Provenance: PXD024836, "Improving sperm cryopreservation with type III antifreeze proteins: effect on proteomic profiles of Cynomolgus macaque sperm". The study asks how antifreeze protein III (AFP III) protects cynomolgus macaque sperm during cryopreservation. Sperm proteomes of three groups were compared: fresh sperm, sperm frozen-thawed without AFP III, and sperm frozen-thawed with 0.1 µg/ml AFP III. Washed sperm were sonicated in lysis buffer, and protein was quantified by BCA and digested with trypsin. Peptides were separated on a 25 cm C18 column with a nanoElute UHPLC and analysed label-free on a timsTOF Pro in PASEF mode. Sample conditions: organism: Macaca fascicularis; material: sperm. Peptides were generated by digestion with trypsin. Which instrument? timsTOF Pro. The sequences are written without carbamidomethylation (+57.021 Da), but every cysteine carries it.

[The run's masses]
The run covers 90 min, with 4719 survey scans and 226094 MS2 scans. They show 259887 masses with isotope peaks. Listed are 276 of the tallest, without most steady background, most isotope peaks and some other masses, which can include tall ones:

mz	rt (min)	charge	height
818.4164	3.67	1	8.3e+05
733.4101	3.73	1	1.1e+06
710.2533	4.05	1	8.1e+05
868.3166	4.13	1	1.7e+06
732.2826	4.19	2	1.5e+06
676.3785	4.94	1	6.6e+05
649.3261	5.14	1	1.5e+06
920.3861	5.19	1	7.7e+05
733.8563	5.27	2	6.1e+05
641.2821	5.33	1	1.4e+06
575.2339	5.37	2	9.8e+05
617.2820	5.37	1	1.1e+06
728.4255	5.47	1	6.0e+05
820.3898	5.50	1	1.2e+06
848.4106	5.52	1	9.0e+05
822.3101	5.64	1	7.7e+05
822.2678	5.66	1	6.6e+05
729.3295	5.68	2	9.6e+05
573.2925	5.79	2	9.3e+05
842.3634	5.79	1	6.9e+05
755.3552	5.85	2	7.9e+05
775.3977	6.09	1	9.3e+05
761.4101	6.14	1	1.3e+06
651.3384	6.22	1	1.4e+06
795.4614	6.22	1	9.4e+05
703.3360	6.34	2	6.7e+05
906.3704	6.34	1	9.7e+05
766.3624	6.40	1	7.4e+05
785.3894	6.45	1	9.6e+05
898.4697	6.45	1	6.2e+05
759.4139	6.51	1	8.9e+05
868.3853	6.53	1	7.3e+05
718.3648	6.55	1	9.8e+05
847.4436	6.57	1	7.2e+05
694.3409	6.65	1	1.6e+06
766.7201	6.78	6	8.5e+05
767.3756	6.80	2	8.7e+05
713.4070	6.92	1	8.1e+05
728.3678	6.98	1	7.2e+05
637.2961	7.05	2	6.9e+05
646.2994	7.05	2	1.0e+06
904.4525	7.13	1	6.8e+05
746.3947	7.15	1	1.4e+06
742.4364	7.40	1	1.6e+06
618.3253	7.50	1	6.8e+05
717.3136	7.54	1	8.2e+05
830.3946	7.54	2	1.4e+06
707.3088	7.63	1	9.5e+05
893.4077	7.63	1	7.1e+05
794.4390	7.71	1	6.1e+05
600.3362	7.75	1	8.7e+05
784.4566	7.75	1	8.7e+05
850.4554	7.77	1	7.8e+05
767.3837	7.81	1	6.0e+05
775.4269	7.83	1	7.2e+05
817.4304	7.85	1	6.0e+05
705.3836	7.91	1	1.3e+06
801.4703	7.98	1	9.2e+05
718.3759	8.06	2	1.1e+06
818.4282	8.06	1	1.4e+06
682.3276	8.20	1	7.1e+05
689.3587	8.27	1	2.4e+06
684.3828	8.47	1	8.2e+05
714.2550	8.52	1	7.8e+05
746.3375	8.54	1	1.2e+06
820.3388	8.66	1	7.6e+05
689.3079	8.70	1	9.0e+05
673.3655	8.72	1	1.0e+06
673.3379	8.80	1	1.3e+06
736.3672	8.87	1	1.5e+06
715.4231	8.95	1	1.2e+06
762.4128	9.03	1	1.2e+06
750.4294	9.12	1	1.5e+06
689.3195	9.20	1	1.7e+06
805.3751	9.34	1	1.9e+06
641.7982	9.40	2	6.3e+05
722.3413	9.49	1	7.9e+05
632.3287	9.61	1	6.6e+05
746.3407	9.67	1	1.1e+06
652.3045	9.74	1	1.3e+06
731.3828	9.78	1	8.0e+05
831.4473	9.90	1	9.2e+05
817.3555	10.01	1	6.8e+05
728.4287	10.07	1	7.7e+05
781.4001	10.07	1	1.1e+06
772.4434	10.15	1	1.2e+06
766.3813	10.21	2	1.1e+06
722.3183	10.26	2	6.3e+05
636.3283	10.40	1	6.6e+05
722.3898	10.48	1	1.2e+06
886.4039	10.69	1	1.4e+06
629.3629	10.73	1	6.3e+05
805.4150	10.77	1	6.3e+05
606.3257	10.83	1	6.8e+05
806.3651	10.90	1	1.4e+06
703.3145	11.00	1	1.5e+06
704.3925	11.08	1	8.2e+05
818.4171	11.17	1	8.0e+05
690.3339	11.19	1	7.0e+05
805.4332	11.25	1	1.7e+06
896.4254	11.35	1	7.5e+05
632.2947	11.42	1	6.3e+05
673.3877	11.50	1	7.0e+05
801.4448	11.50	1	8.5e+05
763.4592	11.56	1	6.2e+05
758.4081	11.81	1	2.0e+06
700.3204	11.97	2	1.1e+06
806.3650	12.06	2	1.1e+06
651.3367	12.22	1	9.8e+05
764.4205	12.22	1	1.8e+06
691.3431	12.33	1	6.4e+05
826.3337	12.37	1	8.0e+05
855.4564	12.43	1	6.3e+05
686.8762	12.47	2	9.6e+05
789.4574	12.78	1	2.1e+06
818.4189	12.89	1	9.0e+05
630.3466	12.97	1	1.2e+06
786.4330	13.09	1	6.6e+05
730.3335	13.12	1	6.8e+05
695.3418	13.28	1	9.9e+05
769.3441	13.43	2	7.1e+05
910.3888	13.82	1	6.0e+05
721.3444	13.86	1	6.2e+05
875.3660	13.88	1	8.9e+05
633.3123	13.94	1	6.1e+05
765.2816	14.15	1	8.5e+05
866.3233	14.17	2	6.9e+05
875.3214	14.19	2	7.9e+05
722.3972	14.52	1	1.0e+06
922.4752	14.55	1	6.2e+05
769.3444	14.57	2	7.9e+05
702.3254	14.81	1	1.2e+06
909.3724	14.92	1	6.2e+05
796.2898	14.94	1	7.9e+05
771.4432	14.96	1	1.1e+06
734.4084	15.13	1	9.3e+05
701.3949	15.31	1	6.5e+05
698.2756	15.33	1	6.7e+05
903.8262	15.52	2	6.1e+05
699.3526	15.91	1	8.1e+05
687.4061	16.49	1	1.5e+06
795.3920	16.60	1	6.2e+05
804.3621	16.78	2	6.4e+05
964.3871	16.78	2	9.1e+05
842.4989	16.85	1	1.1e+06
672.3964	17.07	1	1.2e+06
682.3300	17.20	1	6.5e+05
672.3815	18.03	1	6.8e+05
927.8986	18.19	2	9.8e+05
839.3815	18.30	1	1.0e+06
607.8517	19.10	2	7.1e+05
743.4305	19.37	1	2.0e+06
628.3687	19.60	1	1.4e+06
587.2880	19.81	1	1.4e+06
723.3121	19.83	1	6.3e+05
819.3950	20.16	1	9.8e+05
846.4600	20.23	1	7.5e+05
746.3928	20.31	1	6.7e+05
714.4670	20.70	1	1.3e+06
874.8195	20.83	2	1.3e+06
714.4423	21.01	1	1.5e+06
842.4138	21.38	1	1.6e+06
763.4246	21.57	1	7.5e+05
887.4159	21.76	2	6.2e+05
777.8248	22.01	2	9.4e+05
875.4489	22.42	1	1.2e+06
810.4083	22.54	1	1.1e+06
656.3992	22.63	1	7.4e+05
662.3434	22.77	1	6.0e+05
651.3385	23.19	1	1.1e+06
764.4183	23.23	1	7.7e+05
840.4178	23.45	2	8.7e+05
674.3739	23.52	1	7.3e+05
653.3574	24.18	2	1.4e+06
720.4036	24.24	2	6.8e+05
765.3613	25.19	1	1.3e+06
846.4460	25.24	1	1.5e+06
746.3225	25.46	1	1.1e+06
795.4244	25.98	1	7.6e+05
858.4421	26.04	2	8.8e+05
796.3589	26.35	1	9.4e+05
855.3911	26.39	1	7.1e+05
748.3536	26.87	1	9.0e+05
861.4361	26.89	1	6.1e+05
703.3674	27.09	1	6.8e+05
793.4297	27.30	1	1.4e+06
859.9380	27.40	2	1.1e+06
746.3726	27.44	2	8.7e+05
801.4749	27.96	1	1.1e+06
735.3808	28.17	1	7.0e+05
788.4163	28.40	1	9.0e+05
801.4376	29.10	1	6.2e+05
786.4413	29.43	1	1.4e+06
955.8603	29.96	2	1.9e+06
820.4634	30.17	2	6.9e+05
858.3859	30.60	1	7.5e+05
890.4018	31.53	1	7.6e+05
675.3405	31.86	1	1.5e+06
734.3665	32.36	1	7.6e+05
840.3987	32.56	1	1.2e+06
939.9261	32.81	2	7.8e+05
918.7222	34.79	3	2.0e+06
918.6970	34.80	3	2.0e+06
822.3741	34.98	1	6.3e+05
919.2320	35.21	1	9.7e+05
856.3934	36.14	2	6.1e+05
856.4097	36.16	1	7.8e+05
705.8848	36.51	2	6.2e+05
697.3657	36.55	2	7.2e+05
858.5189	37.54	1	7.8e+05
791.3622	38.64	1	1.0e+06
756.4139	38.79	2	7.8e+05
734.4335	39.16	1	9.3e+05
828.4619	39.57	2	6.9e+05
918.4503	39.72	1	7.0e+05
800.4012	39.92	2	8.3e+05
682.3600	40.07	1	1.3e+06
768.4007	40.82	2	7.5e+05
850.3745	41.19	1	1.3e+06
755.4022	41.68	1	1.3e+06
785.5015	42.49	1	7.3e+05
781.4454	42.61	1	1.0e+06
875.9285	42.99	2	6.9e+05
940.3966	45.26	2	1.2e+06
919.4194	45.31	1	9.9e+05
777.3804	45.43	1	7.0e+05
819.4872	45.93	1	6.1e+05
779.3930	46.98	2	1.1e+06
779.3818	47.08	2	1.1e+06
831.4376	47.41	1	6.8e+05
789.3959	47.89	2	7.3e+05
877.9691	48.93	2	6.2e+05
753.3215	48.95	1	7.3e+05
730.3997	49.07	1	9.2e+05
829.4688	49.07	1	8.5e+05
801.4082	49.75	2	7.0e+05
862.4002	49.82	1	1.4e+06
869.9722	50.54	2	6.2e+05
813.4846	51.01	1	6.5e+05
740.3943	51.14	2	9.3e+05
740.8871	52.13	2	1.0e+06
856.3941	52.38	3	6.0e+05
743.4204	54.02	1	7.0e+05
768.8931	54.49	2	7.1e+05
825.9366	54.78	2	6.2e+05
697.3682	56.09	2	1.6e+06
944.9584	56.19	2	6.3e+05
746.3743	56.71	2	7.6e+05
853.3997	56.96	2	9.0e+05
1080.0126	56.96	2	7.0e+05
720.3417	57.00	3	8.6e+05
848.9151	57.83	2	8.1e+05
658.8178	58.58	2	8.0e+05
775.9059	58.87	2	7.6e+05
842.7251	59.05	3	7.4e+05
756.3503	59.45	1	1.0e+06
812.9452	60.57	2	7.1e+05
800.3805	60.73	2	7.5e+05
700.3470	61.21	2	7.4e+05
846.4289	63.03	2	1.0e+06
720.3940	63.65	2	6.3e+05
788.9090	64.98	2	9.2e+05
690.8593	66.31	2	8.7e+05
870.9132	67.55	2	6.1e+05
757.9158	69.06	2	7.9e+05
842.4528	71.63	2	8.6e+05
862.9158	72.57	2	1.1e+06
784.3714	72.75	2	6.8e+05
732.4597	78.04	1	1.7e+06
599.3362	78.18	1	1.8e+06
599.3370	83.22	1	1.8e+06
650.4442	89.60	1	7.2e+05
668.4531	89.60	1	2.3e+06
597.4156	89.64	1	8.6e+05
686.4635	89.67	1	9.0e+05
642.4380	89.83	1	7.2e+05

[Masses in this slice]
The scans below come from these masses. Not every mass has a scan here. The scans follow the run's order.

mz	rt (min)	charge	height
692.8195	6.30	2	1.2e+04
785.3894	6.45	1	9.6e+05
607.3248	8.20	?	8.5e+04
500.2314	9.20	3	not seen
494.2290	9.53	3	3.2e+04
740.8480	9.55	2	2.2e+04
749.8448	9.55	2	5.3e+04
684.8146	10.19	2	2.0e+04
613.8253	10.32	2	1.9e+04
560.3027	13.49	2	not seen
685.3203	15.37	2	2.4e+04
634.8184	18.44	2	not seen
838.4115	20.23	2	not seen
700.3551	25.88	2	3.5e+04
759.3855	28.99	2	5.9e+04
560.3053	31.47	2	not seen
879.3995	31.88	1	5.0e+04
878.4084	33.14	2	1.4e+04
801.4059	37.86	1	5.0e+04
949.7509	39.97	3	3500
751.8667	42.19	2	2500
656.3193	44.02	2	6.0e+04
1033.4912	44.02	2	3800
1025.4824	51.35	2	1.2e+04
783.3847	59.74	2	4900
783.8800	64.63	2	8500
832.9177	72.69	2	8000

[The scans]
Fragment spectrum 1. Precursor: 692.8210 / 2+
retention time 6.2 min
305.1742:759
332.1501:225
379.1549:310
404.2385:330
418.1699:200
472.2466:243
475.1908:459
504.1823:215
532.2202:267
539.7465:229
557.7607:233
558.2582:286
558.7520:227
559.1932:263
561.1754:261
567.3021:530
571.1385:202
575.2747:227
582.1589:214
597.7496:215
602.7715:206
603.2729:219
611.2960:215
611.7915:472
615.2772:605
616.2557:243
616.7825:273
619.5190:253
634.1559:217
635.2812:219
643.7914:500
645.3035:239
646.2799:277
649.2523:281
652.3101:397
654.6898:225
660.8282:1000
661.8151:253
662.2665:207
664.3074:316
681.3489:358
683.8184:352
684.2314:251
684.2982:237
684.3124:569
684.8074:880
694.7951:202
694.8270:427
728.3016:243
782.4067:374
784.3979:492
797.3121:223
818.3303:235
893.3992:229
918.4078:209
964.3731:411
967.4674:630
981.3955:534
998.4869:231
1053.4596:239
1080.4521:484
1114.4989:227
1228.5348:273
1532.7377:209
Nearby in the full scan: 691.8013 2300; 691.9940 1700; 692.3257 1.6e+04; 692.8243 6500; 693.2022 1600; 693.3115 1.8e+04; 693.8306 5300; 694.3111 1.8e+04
Assignments: y3 at 305.1742; y4 at 404.2385; y5 at 567.3021; y6 at 681.3489; y7 at 782.4067; y9 at 967.4674; y10 at 1114.4989; y10++ at 557.7607; y11 at 1228.5348; b4 at 418.1699; b5 at 475.1908; b8 at 818.3303; b9 at 981.3955; b10 at 1080.4521; b9-NH3 at 964.3731; prec-H2O++ at 683.8184; prec-NH3++ at 684.3124; int. TNY at 379.1549; y10++ isotope at 558.2582
Call: VGNM[Oxidation]GQTNYVASK
Estimated confidence: almost certain

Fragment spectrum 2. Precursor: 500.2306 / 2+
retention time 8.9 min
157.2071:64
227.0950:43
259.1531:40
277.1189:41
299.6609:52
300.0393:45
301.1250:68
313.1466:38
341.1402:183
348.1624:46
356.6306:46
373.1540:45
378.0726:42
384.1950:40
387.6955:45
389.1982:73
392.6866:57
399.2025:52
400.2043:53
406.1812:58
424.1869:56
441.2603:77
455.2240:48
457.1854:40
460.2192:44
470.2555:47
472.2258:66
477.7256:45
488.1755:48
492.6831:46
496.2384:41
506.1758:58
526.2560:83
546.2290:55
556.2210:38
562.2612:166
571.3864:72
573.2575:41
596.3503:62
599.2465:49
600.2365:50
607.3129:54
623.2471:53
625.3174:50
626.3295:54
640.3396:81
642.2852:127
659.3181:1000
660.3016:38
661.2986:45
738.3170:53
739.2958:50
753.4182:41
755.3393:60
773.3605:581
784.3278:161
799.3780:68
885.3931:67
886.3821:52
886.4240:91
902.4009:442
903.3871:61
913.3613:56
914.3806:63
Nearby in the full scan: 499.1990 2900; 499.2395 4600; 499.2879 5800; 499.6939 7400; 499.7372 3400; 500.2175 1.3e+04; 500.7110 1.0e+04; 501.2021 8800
Assignments: y3 at 399.2025; y4 at 562.2612; y5 at 659.3181; y6 at 773.3605; y7 at 902.4009; b3 at 341.1402; b6 at 738.3170; y5-NH3 at 642.2852; y6-H2O at 755.3393; a3 at 313.1466; int. YH at 301.1250
Call: PENPYHSR
Estimated confidence: almost certain

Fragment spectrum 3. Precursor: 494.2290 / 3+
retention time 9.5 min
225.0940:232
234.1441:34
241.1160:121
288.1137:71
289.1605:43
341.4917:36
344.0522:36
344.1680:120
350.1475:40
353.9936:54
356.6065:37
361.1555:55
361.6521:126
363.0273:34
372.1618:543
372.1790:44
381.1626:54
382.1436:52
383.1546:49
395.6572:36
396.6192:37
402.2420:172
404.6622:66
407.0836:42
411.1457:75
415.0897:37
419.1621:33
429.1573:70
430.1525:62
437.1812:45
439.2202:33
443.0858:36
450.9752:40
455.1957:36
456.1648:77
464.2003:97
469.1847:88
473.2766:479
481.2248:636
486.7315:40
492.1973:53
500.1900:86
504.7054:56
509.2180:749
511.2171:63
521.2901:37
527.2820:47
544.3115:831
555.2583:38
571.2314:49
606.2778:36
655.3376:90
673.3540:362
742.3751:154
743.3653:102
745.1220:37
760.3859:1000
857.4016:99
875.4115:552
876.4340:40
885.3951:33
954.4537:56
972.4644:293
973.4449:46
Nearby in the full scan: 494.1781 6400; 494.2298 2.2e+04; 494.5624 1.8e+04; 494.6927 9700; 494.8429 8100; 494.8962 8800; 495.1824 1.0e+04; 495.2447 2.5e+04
Assignments: none
Call: unidentified

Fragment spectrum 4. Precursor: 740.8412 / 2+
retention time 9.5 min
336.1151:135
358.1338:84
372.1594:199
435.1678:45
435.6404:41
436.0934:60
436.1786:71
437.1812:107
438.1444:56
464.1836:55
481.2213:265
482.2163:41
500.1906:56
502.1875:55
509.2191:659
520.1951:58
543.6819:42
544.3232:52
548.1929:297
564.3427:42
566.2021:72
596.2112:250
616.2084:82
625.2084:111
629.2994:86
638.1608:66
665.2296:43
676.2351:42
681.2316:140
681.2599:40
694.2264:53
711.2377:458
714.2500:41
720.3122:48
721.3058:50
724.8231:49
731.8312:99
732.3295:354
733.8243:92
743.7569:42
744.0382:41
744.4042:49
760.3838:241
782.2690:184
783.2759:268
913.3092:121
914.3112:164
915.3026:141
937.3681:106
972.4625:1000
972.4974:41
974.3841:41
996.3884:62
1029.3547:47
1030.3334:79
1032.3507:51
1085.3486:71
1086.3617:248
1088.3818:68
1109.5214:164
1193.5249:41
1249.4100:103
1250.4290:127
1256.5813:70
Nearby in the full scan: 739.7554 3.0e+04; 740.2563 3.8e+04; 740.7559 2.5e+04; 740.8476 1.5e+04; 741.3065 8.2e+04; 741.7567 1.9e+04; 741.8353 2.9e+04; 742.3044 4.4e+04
Assignments: none
Call: unassigned

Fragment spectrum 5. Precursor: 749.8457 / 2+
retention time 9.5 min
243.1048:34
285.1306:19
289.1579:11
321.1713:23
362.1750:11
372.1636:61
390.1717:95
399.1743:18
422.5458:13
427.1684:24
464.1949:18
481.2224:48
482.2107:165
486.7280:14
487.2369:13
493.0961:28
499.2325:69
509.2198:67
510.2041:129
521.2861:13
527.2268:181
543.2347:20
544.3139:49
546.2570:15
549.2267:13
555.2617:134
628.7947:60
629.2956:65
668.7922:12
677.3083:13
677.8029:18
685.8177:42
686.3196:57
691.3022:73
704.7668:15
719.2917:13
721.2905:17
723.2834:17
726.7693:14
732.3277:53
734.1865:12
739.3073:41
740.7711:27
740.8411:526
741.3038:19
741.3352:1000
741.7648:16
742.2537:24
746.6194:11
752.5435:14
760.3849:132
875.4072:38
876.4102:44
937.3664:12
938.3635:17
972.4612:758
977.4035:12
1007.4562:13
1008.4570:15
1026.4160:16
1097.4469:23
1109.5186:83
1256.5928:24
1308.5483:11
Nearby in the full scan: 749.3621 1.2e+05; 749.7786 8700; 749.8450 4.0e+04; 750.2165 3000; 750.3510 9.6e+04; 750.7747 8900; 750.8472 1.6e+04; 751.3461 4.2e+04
Assignments: y2 at 289.1579; y5 at 544.3139; y7 at 760.3849; y8 at 875.4072; y9 at 972.4612; y9++ at 486.7280; y10 at 1109.5186; y10++ at 555.2617; y11 at 1256.5928; y11++ at 628.7947; y12++ at 685.8177; b2 at 243.1048; b3 at 390.1717; b4 at 527.2268; b6 at 739.3073; b9 at 1026.4160; b10 at 1097.4469; b10++ at 549.2267; y10-H2O++ at 546.2570; y12-NH3++ at 677.3083; b3-H2O at 372.1636; b4-H2O at 509.2198; b4-NH3 at 510.2041; b6-H2O at 721.2905; b8-H2O at 937.3664; b8-NH3 at 938.3635; a3 at 362.1750; a4 at 499.2325; prec-H2O++ at 740.8411; prec-NH3++ at 741.3352; int. FH at 285.1306; int. NFH at 399.1743; y11++ isotope at 629.2956; y12++ isotope at 686.3196
Call: QNFHPDSEAAINR
Estimated confidence: almost certain

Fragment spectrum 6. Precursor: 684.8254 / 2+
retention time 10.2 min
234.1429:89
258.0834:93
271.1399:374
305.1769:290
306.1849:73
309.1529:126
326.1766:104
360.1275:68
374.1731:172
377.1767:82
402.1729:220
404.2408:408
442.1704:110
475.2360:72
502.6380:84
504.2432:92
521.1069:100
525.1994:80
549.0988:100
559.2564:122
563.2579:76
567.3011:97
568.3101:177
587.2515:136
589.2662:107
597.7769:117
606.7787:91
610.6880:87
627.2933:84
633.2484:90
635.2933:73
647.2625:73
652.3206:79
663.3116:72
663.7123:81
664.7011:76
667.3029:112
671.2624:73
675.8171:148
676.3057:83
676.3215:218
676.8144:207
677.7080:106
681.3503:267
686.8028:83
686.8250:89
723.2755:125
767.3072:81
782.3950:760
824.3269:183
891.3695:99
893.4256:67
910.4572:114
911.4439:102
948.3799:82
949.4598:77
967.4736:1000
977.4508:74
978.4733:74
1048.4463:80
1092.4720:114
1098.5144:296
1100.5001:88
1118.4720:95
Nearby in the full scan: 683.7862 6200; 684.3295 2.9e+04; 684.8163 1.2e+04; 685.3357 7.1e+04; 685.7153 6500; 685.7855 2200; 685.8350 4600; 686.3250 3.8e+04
Relative to scan 1, this peptide measures about 15.99 Da lighter. The peaks in common include that scan's y3, y4, y5, y6, y7 and y9. Moved by the same mass: scan 1's b4 to 402.1729, y10 to 1098.5144.
Assignments: y2 at 234.1429; y3 at 305.1769; y4 at 404.2408; y5 at 567.3011; y6 at 681.3503; y7 at 782.3950; y8 at 910.4572; y9 at 967.4736; y10 at 1098.5144; y11++ at 606.7787; y12++ at 635.2933; b3 at 271.1399; b4 at 402.1729; b6 at 587.2515; y8-NH3 at 893.4256; y9-H2O at 949.4598; y9-H2O++ at 475.2360; y11-H2O++ at 597.7769; b5-NH3 at 442.1704; b7-NH3 at 671.2624; b9-NH3 at 948.3799; b11-NH3 at 1118.4720; a6 at 559.2564; prec-H2O++ at 675.8171; prec-NH3++ at 676.3215; int. GNMG at 360.1275; int. NYV at 377.1767
Call: VGNMGQTNYVASK
Estimated confidence: almost certain

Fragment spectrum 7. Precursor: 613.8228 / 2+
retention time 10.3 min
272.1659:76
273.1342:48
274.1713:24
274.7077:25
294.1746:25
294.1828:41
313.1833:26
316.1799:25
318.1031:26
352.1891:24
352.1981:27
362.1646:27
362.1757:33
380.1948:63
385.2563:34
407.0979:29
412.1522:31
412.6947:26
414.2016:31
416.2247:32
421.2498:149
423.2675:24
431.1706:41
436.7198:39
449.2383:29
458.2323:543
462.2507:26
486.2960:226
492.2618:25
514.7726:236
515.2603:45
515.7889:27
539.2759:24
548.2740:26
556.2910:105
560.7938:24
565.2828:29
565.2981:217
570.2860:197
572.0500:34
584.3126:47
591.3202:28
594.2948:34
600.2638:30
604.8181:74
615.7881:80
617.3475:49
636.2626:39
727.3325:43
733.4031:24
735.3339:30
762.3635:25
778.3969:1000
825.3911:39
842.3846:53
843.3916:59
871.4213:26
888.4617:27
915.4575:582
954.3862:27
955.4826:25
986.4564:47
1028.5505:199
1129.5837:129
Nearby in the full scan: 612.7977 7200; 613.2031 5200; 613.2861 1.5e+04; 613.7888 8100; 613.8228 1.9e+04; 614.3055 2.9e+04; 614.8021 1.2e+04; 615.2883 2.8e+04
Assignments: y2 at 272.1659; y3 at 385.2563; y4 at 486.2960; y6 at 778.3969; y7 at 915.4575; y7++ at 458.2323; y8 at 1028.5505; y8++ at 514.7726; y9 at 1129.5837; y9++ at 565.2981; b4 at 449.2383; b7 at 842.3846; b8 at 955.4826; y9-H2O++ at 556.2910; b3-H2O at 294.1828; b5-H2O at 594.2948; b6-H2O++ at 362.1757; b7-H2O++ at 412.6947; a4 at 421.2498; prec-H2O++ at 604.8181
Call: PTIHYETLPR
Estimated confidence: almost certain

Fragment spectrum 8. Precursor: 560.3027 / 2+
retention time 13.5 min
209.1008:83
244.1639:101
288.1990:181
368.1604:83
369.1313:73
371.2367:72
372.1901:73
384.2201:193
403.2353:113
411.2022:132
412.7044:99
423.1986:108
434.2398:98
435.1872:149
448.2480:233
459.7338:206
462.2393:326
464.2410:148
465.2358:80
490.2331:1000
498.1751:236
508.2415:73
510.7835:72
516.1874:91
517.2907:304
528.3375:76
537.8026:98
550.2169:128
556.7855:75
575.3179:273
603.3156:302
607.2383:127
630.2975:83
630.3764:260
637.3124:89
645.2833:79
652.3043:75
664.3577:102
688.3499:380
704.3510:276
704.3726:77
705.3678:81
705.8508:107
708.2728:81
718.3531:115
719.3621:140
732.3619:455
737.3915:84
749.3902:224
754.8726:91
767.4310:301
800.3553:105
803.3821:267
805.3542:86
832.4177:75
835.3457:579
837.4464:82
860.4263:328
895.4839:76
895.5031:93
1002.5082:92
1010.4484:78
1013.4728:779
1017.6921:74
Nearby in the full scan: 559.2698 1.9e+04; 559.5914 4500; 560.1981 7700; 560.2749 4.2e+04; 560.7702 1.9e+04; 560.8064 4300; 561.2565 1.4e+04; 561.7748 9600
Assignments: y4 at 517.2907; y5 at 630.3764; y6 at 767.4310; y6++ at 384.2201; y8 at 895.5031; y8++ at 448.2480; b5 at 490.2331; b6 at 603.3156; b7 at 732.3619; b8 at 860.4263; a5 at 462.2393; a8 at 832.4177
Call: Q[Ammonia-loss]LGAHLEQLK
Estimated confidence: more likely than not

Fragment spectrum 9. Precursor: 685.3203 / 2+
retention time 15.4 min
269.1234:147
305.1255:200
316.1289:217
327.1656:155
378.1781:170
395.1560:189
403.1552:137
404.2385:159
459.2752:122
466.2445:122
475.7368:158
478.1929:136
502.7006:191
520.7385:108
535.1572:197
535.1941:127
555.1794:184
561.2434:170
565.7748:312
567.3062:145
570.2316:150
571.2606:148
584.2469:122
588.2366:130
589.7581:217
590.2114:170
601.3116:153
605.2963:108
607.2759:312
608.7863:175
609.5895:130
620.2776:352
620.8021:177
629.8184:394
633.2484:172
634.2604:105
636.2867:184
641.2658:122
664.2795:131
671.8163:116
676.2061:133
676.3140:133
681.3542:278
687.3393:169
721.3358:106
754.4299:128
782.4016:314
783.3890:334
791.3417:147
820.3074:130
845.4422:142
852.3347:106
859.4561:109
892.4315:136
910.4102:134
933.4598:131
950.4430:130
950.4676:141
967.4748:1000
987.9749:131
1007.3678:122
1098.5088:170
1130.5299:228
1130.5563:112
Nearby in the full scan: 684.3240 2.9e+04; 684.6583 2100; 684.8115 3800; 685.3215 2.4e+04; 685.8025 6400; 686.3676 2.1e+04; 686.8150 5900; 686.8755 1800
Relative to scan 6, this peptide measures about 0.99 Da heavier. Recurring here: that scan's y4, y5, y6, y7, y9 and y10. Shifted by that mass, divided by the ion's charge: that scan's b4 to 403.1552, b6 to 588.2366, y11++ to 607.2759.
Assignments: y4 at 404.2385; y5 at 567.3062; y6 at 681.3542; y7 at 782.4016; y9 at 967.4748; y10 at 1098.5088; y11++ at 607.2759; b4 at 403.1552; b6 at 588.2366; y8-H2O at 892.4315; y9-NH3 at 950.4676; y9-NH3++ at 475.7368; b6-H2O at 570.2316; prec-H2O++ at 676.3140
Call: VGN[Deamidated]MGQTNYVASK
Estimated confidence: more likely than not
Also possible: VGNMGQTNYVASK with an M+1 precursor, less likely

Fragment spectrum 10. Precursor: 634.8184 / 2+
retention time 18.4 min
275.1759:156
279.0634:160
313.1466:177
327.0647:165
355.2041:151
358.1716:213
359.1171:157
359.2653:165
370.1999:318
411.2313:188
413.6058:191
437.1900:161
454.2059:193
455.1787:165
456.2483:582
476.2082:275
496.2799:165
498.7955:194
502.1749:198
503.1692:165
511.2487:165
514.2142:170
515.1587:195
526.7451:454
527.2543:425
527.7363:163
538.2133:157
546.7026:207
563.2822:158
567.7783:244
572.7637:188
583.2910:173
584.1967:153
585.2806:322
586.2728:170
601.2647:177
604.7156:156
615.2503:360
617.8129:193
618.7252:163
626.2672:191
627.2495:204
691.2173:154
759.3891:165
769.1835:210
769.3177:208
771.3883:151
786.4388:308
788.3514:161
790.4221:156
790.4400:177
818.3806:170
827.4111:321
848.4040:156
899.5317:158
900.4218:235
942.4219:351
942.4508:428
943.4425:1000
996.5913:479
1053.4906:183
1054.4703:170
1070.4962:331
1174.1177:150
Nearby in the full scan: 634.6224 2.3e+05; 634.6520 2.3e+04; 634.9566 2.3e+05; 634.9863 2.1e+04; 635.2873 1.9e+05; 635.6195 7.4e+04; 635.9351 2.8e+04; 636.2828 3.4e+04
Assignments: y3 at 355.2041; y4 at 456.2483; y7 at 827.4111; y8 at 942.4508; y9 at 1070.4962; y10++ at 585.2806; y9-NH3 at 1053.4906; y9-H2O++ at 526.7451
Call: VVQDEEITAHK
Estimated confidence: almost certain

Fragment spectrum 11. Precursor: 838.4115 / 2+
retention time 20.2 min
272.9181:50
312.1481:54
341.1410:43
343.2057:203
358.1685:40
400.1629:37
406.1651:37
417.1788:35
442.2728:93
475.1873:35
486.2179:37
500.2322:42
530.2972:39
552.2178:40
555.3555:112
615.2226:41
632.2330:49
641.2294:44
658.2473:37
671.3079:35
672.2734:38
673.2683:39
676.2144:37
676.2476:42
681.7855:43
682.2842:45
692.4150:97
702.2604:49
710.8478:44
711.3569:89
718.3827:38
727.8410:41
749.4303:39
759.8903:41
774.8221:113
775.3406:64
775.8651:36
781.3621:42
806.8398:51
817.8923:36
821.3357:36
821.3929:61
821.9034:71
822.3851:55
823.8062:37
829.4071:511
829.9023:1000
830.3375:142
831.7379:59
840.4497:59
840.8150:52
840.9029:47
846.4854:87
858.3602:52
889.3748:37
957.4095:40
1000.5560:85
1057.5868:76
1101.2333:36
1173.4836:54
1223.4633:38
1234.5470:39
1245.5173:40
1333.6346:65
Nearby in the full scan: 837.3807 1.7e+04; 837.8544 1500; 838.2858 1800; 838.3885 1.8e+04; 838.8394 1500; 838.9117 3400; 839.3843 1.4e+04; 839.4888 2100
Assignments: y3 at 343.2057; y4 at 442.2728; y5 at 555.3555; y6 at 692.4150; y7 at 749.4303; y8 at 846.4854; y10 at 1000.5560; y11 at 1057.5868; b3 at 358.1685; b8 at 830.3375; b12 at 1234.5470; b3-NH3 at 341.1410; b6-H2O at 658.2473; prec-H2O++ at 829.4071; prec-NH3++ at 829.9023
Call: QQTTCGPGPGHLVPAR
Estimated confidence: almost certain

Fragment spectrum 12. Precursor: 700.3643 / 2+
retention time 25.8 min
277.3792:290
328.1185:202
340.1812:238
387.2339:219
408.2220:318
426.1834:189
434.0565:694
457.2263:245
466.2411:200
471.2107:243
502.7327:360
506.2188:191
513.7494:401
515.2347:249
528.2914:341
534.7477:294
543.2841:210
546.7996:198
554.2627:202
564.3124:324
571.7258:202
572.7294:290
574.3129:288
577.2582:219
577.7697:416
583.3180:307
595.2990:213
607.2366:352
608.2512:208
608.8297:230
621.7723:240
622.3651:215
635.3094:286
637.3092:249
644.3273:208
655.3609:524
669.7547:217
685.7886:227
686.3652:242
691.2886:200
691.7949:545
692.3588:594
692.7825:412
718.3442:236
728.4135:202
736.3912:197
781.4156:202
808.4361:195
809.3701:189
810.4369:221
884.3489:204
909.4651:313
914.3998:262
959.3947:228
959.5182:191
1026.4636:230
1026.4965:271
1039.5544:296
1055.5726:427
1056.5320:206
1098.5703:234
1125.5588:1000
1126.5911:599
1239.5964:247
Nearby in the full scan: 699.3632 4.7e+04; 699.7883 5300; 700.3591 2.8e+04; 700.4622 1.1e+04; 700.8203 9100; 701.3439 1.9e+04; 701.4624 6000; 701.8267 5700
Assignments: y5 at 574.3129; y9 at 1055.5726; y9++ at 528.2914; b9 at 1026.4965; b9++ at 513.7494; b10 at 1125.5588; y11-NH3++ at 635.3094
Call: LCAPLRDEAVQK
Estimated confidence: less likely

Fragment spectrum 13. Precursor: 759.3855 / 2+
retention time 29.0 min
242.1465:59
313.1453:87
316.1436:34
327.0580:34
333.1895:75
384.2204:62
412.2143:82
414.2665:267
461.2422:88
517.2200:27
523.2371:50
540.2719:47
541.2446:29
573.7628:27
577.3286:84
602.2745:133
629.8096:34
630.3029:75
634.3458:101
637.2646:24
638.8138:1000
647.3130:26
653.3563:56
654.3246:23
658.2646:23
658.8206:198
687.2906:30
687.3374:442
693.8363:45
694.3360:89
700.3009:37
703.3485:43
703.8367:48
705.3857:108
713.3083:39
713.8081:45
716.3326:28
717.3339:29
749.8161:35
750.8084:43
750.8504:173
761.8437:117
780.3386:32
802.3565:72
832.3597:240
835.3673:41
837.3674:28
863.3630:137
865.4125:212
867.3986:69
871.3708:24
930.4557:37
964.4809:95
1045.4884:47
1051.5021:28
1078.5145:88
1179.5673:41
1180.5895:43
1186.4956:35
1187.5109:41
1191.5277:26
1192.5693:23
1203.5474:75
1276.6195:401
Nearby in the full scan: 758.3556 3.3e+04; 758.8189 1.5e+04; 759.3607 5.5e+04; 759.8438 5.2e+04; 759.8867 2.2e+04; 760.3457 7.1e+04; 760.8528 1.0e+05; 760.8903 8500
Assignments: y4 at 414.2665; y5 at 577.3286; y6 at 634.3458; y7 at 705.3857; y8 at 865.4125; y9 at 964.4809; y10 at 1078.5145; y11 at 1179.5673; y12 at 1276.6195; y12++ at 638.8138; b2 at 242.1465; b6 at 653.3563; y12-H2O++ at 629.8096; y12-NH3++ at 630.3029; y13-H2O++ at 693.8363; y13-NH3++ at 694.3360; b8-NH3 at 867.3986; int. PTN at 313.1453; int. PTNV at 412.2143
Call: IQPTNVCAGYPLGK
Estimated confidence: almost certain

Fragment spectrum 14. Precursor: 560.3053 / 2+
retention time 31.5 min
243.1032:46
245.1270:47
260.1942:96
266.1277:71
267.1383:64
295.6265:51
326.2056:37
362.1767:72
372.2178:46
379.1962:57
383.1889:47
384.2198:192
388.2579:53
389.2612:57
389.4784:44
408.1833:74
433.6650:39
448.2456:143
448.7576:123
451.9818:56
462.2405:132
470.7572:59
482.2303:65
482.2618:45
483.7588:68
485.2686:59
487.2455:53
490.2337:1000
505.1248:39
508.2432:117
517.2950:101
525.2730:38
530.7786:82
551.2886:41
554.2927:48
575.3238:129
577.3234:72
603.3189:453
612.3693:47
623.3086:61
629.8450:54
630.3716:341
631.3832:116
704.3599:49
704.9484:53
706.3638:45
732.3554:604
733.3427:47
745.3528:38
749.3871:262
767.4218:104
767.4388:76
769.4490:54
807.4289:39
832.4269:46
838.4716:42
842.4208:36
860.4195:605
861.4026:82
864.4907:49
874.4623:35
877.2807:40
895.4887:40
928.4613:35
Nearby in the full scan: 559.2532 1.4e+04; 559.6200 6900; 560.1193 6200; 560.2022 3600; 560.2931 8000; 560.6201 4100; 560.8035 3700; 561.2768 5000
Assignments: y2 at 260.1942; y3 at 388.2579; y4 at 517.2950; y5 at 630.3716; y6 at 767.4388; y6++ at 384.2198; y7 at 838.4716; y8 at 895.4887; y8++ at 448.2456; b5 at 490.2337; b6 at 603.3189; b7 at 732.3554; b8 at 860.4195; b9++ at 487.2455; y5-H2O at 612.3693; b8-H2O at 842.4208; a5 at 462.2405; a6 at 575.3238; a8 at 832.4269; int. HLEQ at 508.2432
Call: [Gln->pyro-Glu]-QLGAHLEQLK
Estimated confidence: almost certain

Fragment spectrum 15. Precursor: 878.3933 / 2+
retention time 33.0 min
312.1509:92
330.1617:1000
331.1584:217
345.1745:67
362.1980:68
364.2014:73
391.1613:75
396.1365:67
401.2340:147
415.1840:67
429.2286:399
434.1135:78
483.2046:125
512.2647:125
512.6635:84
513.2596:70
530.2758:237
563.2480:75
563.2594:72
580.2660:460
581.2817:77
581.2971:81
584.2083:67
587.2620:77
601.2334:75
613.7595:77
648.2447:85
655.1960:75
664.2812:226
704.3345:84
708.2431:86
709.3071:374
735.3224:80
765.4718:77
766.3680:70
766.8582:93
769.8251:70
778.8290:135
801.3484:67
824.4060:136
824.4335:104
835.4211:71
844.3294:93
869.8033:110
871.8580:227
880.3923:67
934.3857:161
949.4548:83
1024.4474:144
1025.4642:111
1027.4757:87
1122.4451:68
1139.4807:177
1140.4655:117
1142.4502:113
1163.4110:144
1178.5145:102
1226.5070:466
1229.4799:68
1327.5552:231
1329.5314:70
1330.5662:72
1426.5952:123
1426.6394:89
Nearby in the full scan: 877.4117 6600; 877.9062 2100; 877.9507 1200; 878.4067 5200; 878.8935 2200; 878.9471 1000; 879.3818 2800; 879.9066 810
Assignments: y3 at 362.1980; y5 at 580.2660; y6 at 709.3071; y9 at 1024.4474; y10 at 1139.4807; y11 at 1226.5070; y11++ at 613.7595; y12 at 1327.5552; y12++ at 664.2812; y13 at 1426.6394; b3 at 330.1617; b4 at 429.2286; b5 at 530.2758; b9 at 934.3857; y3-NH3 at 345.1745; y5-NH3 at 563.2480; y10-NH3 at 1122.4451; y14-NH3++ at 769.8251; b3-H2O at 312.1509; b5-H2O at 512.2647; b8-H2O at 801.3484; a4 at 401.2340
Call: SIEVTSDSDLESMTNK
Estimated confidence: almost certain

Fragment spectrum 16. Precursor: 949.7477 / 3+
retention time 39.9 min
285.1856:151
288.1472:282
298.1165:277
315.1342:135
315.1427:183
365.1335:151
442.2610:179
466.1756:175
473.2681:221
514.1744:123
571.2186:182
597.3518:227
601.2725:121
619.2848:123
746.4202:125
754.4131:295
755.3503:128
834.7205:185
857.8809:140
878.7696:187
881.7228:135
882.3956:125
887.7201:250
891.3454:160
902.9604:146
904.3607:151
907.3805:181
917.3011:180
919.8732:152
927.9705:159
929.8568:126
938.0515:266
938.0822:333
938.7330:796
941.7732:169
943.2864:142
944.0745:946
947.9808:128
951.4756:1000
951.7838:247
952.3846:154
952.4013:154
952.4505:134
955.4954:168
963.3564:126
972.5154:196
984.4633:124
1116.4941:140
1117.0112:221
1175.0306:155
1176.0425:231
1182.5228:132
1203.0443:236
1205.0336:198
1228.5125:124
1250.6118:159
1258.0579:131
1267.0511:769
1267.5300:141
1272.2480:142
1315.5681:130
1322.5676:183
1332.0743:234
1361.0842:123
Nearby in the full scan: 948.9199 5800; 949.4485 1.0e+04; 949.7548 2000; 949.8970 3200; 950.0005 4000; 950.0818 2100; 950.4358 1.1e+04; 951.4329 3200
Assignments: none
Call: no confident match

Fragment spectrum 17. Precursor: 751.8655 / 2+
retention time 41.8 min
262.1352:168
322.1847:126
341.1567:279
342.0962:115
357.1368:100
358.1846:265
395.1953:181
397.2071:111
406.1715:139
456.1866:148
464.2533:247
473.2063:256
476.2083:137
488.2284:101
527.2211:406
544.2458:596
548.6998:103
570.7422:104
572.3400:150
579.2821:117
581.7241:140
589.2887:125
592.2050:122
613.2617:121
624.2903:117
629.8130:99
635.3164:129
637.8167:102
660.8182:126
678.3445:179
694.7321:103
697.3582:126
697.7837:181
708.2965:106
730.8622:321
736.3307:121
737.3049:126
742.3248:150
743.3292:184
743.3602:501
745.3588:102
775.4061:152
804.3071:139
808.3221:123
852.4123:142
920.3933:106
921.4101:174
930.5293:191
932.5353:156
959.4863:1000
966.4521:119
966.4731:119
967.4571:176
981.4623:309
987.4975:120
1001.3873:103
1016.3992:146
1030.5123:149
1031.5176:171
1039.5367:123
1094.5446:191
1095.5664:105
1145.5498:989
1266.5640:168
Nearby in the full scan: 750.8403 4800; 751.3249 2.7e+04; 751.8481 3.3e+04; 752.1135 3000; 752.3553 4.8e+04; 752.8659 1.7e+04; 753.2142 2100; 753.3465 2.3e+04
Assignments: y2 at 322.1847; y4 at 464.2533; y5 at 579.2821; y6 at 678.3445; y7 at 775.4061; y9 at 959.4863; y10 at 1030.5123; y11 at 1145.5498; b2 at 358.1846; b3 at 473.2063; b4 at 544.2458; b2-NH3 at 341.1567; b3-NH3 at 456.1866; b4-NH3 at 527.2211; prec-NH3++ at 743.3602; y10 isotope at 1031.5176
Call: WK[Carbamyl]DAPSPVDAAFR
Estimated confidence: more likely than not
Also possible: [Carbamyl]-WKDAPSPVDAAFR, less likely

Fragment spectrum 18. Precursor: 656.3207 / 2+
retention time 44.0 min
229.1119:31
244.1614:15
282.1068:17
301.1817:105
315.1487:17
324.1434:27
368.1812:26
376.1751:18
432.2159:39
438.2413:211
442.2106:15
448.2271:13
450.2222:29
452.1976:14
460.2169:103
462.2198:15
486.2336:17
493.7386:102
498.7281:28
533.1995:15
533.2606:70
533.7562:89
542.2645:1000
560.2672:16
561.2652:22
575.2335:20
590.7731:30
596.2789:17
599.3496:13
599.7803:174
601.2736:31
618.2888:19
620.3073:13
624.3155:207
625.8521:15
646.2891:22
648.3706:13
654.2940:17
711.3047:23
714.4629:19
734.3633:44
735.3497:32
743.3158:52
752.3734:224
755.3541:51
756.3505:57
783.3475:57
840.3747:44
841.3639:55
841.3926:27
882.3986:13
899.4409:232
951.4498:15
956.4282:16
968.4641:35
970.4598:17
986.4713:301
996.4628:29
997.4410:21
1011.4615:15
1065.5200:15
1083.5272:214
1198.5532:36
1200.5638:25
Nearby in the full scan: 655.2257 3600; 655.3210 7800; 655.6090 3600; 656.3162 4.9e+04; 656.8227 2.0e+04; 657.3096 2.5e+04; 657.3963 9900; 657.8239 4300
Assignments: y2 at 244.1614; y3 at 301.1817; y4 at 438.2413; y5 at 624.3155; y6 at 752.3734; y7 at 899.4409; y7++ at 450.2222; y8 at 986.4713; y8++ at 493.7386; y9 at 1083.5272; y9++ at 542.2645; y10 at 1198.5532; y10++ at 599.7803; b2 at 229.1119; b5 at 560.2672; b8 at 1011.4615; y6-NH3 at 735.3497; y6-NH3++ at 368.1812; y7-NH3 at 882.3986; y8-H2O at 968.4641; y9-H2O at 1065.5200; y9-H2O++ at 533.2606; y9-NH3++ at 533.7562; y10-H2O++ at 590.7731; int. WH at 324.1434; int. QWH at 452.1976; int. PSFQW at 646.2891; int. PSFQWH at 783.3475
Call: IDPSFQWHGPK
Estimated confidence: almost certain

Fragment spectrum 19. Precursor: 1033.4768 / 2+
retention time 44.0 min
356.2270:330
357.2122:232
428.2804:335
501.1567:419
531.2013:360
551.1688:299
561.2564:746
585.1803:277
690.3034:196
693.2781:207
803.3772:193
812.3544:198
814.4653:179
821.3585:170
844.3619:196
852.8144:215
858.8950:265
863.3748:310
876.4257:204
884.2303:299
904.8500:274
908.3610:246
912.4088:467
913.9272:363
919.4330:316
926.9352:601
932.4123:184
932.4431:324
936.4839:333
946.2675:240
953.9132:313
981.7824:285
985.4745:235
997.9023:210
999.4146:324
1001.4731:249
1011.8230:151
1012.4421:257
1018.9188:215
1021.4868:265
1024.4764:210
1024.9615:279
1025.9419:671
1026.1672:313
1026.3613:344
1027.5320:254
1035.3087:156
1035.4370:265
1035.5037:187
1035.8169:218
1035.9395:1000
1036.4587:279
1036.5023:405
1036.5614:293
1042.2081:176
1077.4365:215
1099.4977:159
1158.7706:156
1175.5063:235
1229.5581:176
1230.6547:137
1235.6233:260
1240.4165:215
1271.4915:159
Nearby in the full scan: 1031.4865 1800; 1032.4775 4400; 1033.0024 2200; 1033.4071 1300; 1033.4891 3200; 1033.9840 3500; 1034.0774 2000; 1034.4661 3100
Assignments: y4 at 561.2564; y5 at 690.3034; y6 at 803.3772; y7 at 932.4431; b9 at 908.3610; prec-CH4SO++ at 1001.4731; prec-H2O++ at 1024.4764; prec-NH3++ at 1024.9615
Call: SQTM[Oxidation]SSAQALLELEEQER
Estimated confidence: highly likely

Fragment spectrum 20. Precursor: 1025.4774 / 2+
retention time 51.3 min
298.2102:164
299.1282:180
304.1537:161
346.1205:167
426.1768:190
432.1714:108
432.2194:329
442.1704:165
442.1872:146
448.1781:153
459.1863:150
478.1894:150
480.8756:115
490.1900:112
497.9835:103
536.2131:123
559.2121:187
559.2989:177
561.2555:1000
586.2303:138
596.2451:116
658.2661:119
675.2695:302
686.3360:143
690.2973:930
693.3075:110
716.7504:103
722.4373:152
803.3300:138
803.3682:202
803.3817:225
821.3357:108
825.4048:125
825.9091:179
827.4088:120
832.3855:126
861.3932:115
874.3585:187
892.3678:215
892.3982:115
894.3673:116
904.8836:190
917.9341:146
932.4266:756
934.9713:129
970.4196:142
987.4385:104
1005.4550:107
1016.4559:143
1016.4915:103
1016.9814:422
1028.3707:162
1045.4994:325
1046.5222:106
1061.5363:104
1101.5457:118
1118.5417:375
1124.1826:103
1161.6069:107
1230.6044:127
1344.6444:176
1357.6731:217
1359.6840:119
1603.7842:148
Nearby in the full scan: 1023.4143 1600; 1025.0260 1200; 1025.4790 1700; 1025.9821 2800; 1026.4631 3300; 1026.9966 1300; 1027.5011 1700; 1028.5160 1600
Relative to scan 19, the neutral mass is about 16.00 Da lighter. The peaks in common include scan 19's y4, y5, y6 and y7. Moved by the same mass: that scan's b9 to 892.3678.
Assignments: y2 at 304.1537; y3 at 432.2194; y4 at 561.2555; y5 at 690.2973; y6 at 803.3817; y7 at 932.4266; y8 at 1045.4994; y11 at 1357.6731; y16++ at 917.9341; b4 at 448.1781; b8 at 821.3357; b9 at 892.3678; b10 at 1005.4550; b11 at 1118.5417; b3-H2O at 299.1282; b7-H2O at 675.2695; b8-H2O at 803.3300; b9-H2O at 874.3585; b10-H2O at 987.4385; prec-H2O++ at 1016.4915; prec-NH3++ at 1016.9814; int. ALL at 298.2102
Call: SQTMSSAQALLELEEQER
Estimated confidence: almost certain

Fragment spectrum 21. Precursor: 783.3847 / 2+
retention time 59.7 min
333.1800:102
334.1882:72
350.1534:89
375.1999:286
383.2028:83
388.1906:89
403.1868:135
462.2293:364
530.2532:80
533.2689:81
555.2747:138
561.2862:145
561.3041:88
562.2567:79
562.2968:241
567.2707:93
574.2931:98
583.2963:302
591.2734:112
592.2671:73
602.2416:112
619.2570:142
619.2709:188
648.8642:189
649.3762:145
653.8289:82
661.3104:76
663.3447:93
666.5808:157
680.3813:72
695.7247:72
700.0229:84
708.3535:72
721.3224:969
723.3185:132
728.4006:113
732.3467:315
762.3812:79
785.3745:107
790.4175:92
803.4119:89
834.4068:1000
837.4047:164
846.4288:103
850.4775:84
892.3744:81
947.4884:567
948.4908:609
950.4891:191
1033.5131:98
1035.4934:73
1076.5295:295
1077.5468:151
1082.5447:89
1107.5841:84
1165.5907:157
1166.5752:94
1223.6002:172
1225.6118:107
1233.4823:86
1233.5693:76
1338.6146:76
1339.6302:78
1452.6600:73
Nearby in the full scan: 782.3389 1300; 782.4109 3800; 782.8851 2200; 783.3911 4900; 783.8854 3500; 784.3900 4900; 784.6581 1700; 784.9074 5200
Assignments: y3 at 333.1800; y5 at 561.3041; y6 at 721.3224; y7 at 834.4068; y8 at 947.4884; y9 at 1076.5295; y10 at 1223.6002; y11 at 1338.6146; y12 at 1452.6600; b5 at 619.2709; b6 at 732.3467; b10 at 1233.5693; y9-NH3++ at 530.2532; y11-NH3++ at 661.3104; b5-NH3 at 602.2416; a5 at 591.2734; y8 isotope at 948.4908
Call: LNDFELLCLDGTR
Estimated confidence: highly likely

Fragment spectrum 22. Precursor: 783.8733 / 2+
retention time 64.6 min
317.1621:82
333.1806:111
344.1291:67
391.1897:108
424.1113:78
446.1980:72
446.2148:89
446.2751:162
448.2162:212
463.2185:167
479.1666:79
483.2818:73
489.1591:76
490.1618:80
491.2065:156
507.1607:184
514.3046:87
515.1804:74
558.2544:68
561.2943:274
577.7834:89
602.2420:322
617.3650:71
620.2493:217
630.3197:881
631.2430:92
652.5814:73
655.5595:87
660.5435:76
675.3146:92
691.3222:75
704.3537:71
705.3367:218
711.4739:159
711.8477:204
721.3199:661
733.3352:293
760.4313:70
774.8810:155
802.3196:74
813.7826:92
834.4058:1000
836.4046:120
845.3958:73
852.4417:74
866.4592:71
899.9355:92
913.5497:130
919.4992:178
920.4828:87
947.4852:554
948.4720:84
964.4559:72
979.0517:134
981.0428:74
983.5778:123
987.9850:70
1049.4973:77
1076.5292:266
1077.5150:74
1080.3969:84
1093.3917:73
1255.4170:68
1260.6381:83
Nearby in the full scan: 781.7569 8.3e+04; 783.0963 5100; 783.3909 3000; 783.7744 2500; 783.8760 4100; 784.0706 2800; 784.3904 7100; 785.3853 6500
Relative to scan 21, the neutral mass is about 0.98 Da heavier. The peaks in common include scan 21's y3, y5, y6, y7, y8 and y9. Shifted by that mass: that scan's b5 to 620.2493, b6 to 733.3352.
Assignments: y3 at 333.1806; y4 at 448.2162; y5 at 561.2943; y6 at 721.3199; y7 at 834.4058; y8 at 947.4852; y9 at 1076.5292; b4 at 491.2065; b5 at 620.2493; b6 at 733.3352; b5-H2O at 602.2420; a6 at 705.3367
Call: LN[Deamidated]DFELLCLDGTR
Estimated confidence: highly likely

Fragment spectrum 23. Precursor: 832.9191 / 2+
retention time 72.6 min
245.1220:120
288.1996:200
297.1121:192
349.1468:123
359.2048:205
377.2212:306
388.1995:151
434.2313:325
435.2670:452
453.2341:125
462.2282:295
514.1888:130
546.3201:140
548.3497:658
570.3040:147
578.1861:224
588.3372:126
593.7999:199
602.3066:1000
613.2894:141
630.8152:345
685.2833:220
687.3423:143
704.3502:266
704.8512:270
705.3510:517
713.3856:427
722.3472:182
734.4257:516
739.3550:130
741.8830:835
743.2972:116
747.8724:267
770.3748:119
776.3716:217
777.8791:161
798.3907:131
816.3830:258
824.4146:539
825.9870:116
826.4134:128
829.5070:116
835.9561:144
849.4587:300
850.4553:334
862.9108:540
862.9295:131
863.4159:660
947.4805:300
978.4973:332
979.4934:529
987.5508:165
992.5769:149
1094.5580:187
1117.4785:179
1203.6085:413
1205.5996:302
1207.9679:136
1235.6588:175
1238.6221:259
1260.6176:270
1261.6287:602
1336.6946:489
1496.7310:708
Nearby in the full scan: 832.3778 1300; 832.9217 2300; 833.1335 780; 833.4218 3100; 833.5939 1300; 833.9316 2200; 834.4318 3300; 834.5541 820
Assignments: y2 at 288.1996; y3 at 435.2670; y4 at 548.3497; y5 at 734.4257; y6 at 849.4587; y7 at 978.4973; y9 at 1203.6085; y9++ at 602.3066; y10 at 1260.6176; y10++ at 630.8152; y11++ at 704.3502; y12++ at 747.8724; y13++ at 776.3716; b5 at 462.2282; b7 at 687.3423; b8 at 816.3830; b10 at 1117.4785; y9-NH3++ at 593.7999; y12-NH3++ at 739.3550; prec-NH3++ at 824.4146; int. GSFG at 349.1468; y11++ isotope at 704.8512
Call: IGSFGPQEDWLFLR
Estimated confidence: almost certain

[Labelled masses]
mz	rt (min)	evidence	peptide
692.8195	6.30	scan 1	VGNM[Oxidation]GQTNYVASK
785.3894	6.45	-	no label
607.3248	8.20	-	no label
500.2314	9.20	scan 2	PENPYHSR
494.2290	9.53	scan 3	no label
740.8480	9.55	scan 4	no label
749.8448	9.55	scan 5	QNFHPDSEAAINR
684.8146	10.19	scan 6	VGNMGQTNYVASK
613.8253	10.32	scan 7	PTIHYETLPR
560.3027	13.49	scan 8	Q[Ammonia-loss]LGAHLEQLK (uncertain)
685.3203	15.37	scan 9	VGN[Deamidated]MGQTNYVASK (uncertain)
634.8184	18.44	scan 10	VVQDEEITAHK
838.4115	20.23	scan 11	QQTTCGPGPGHLVPAR
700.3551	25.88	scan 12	LCAPLRDEAVQK (only a guess)
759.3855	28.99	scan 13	IQPTNVCAGYPLGK
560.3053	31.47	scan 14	[Gln->pyro-Glu]-QLGAHLEQLK
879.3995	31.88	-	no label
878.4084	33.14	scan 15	SIEVTSDSDLESMTNK
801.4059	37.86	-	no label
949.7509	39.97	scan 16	no label
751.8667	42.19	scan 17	WK[Carbamyl]DAPSPVDAAFR (site uncertain)
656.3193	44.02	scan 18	IDPSFQWHGPK
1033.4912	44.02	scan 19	SQTM[Oxidation]SSAQALLELEEQER
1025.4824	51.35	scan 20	SQTMSSAQALLELEEQER
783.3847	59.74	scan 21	LNDFELLCLDGTR
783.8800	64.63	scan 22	LN[Deamidated]DFELLCLDGTR
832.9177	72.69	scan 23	IGSFGPQEDWLFLR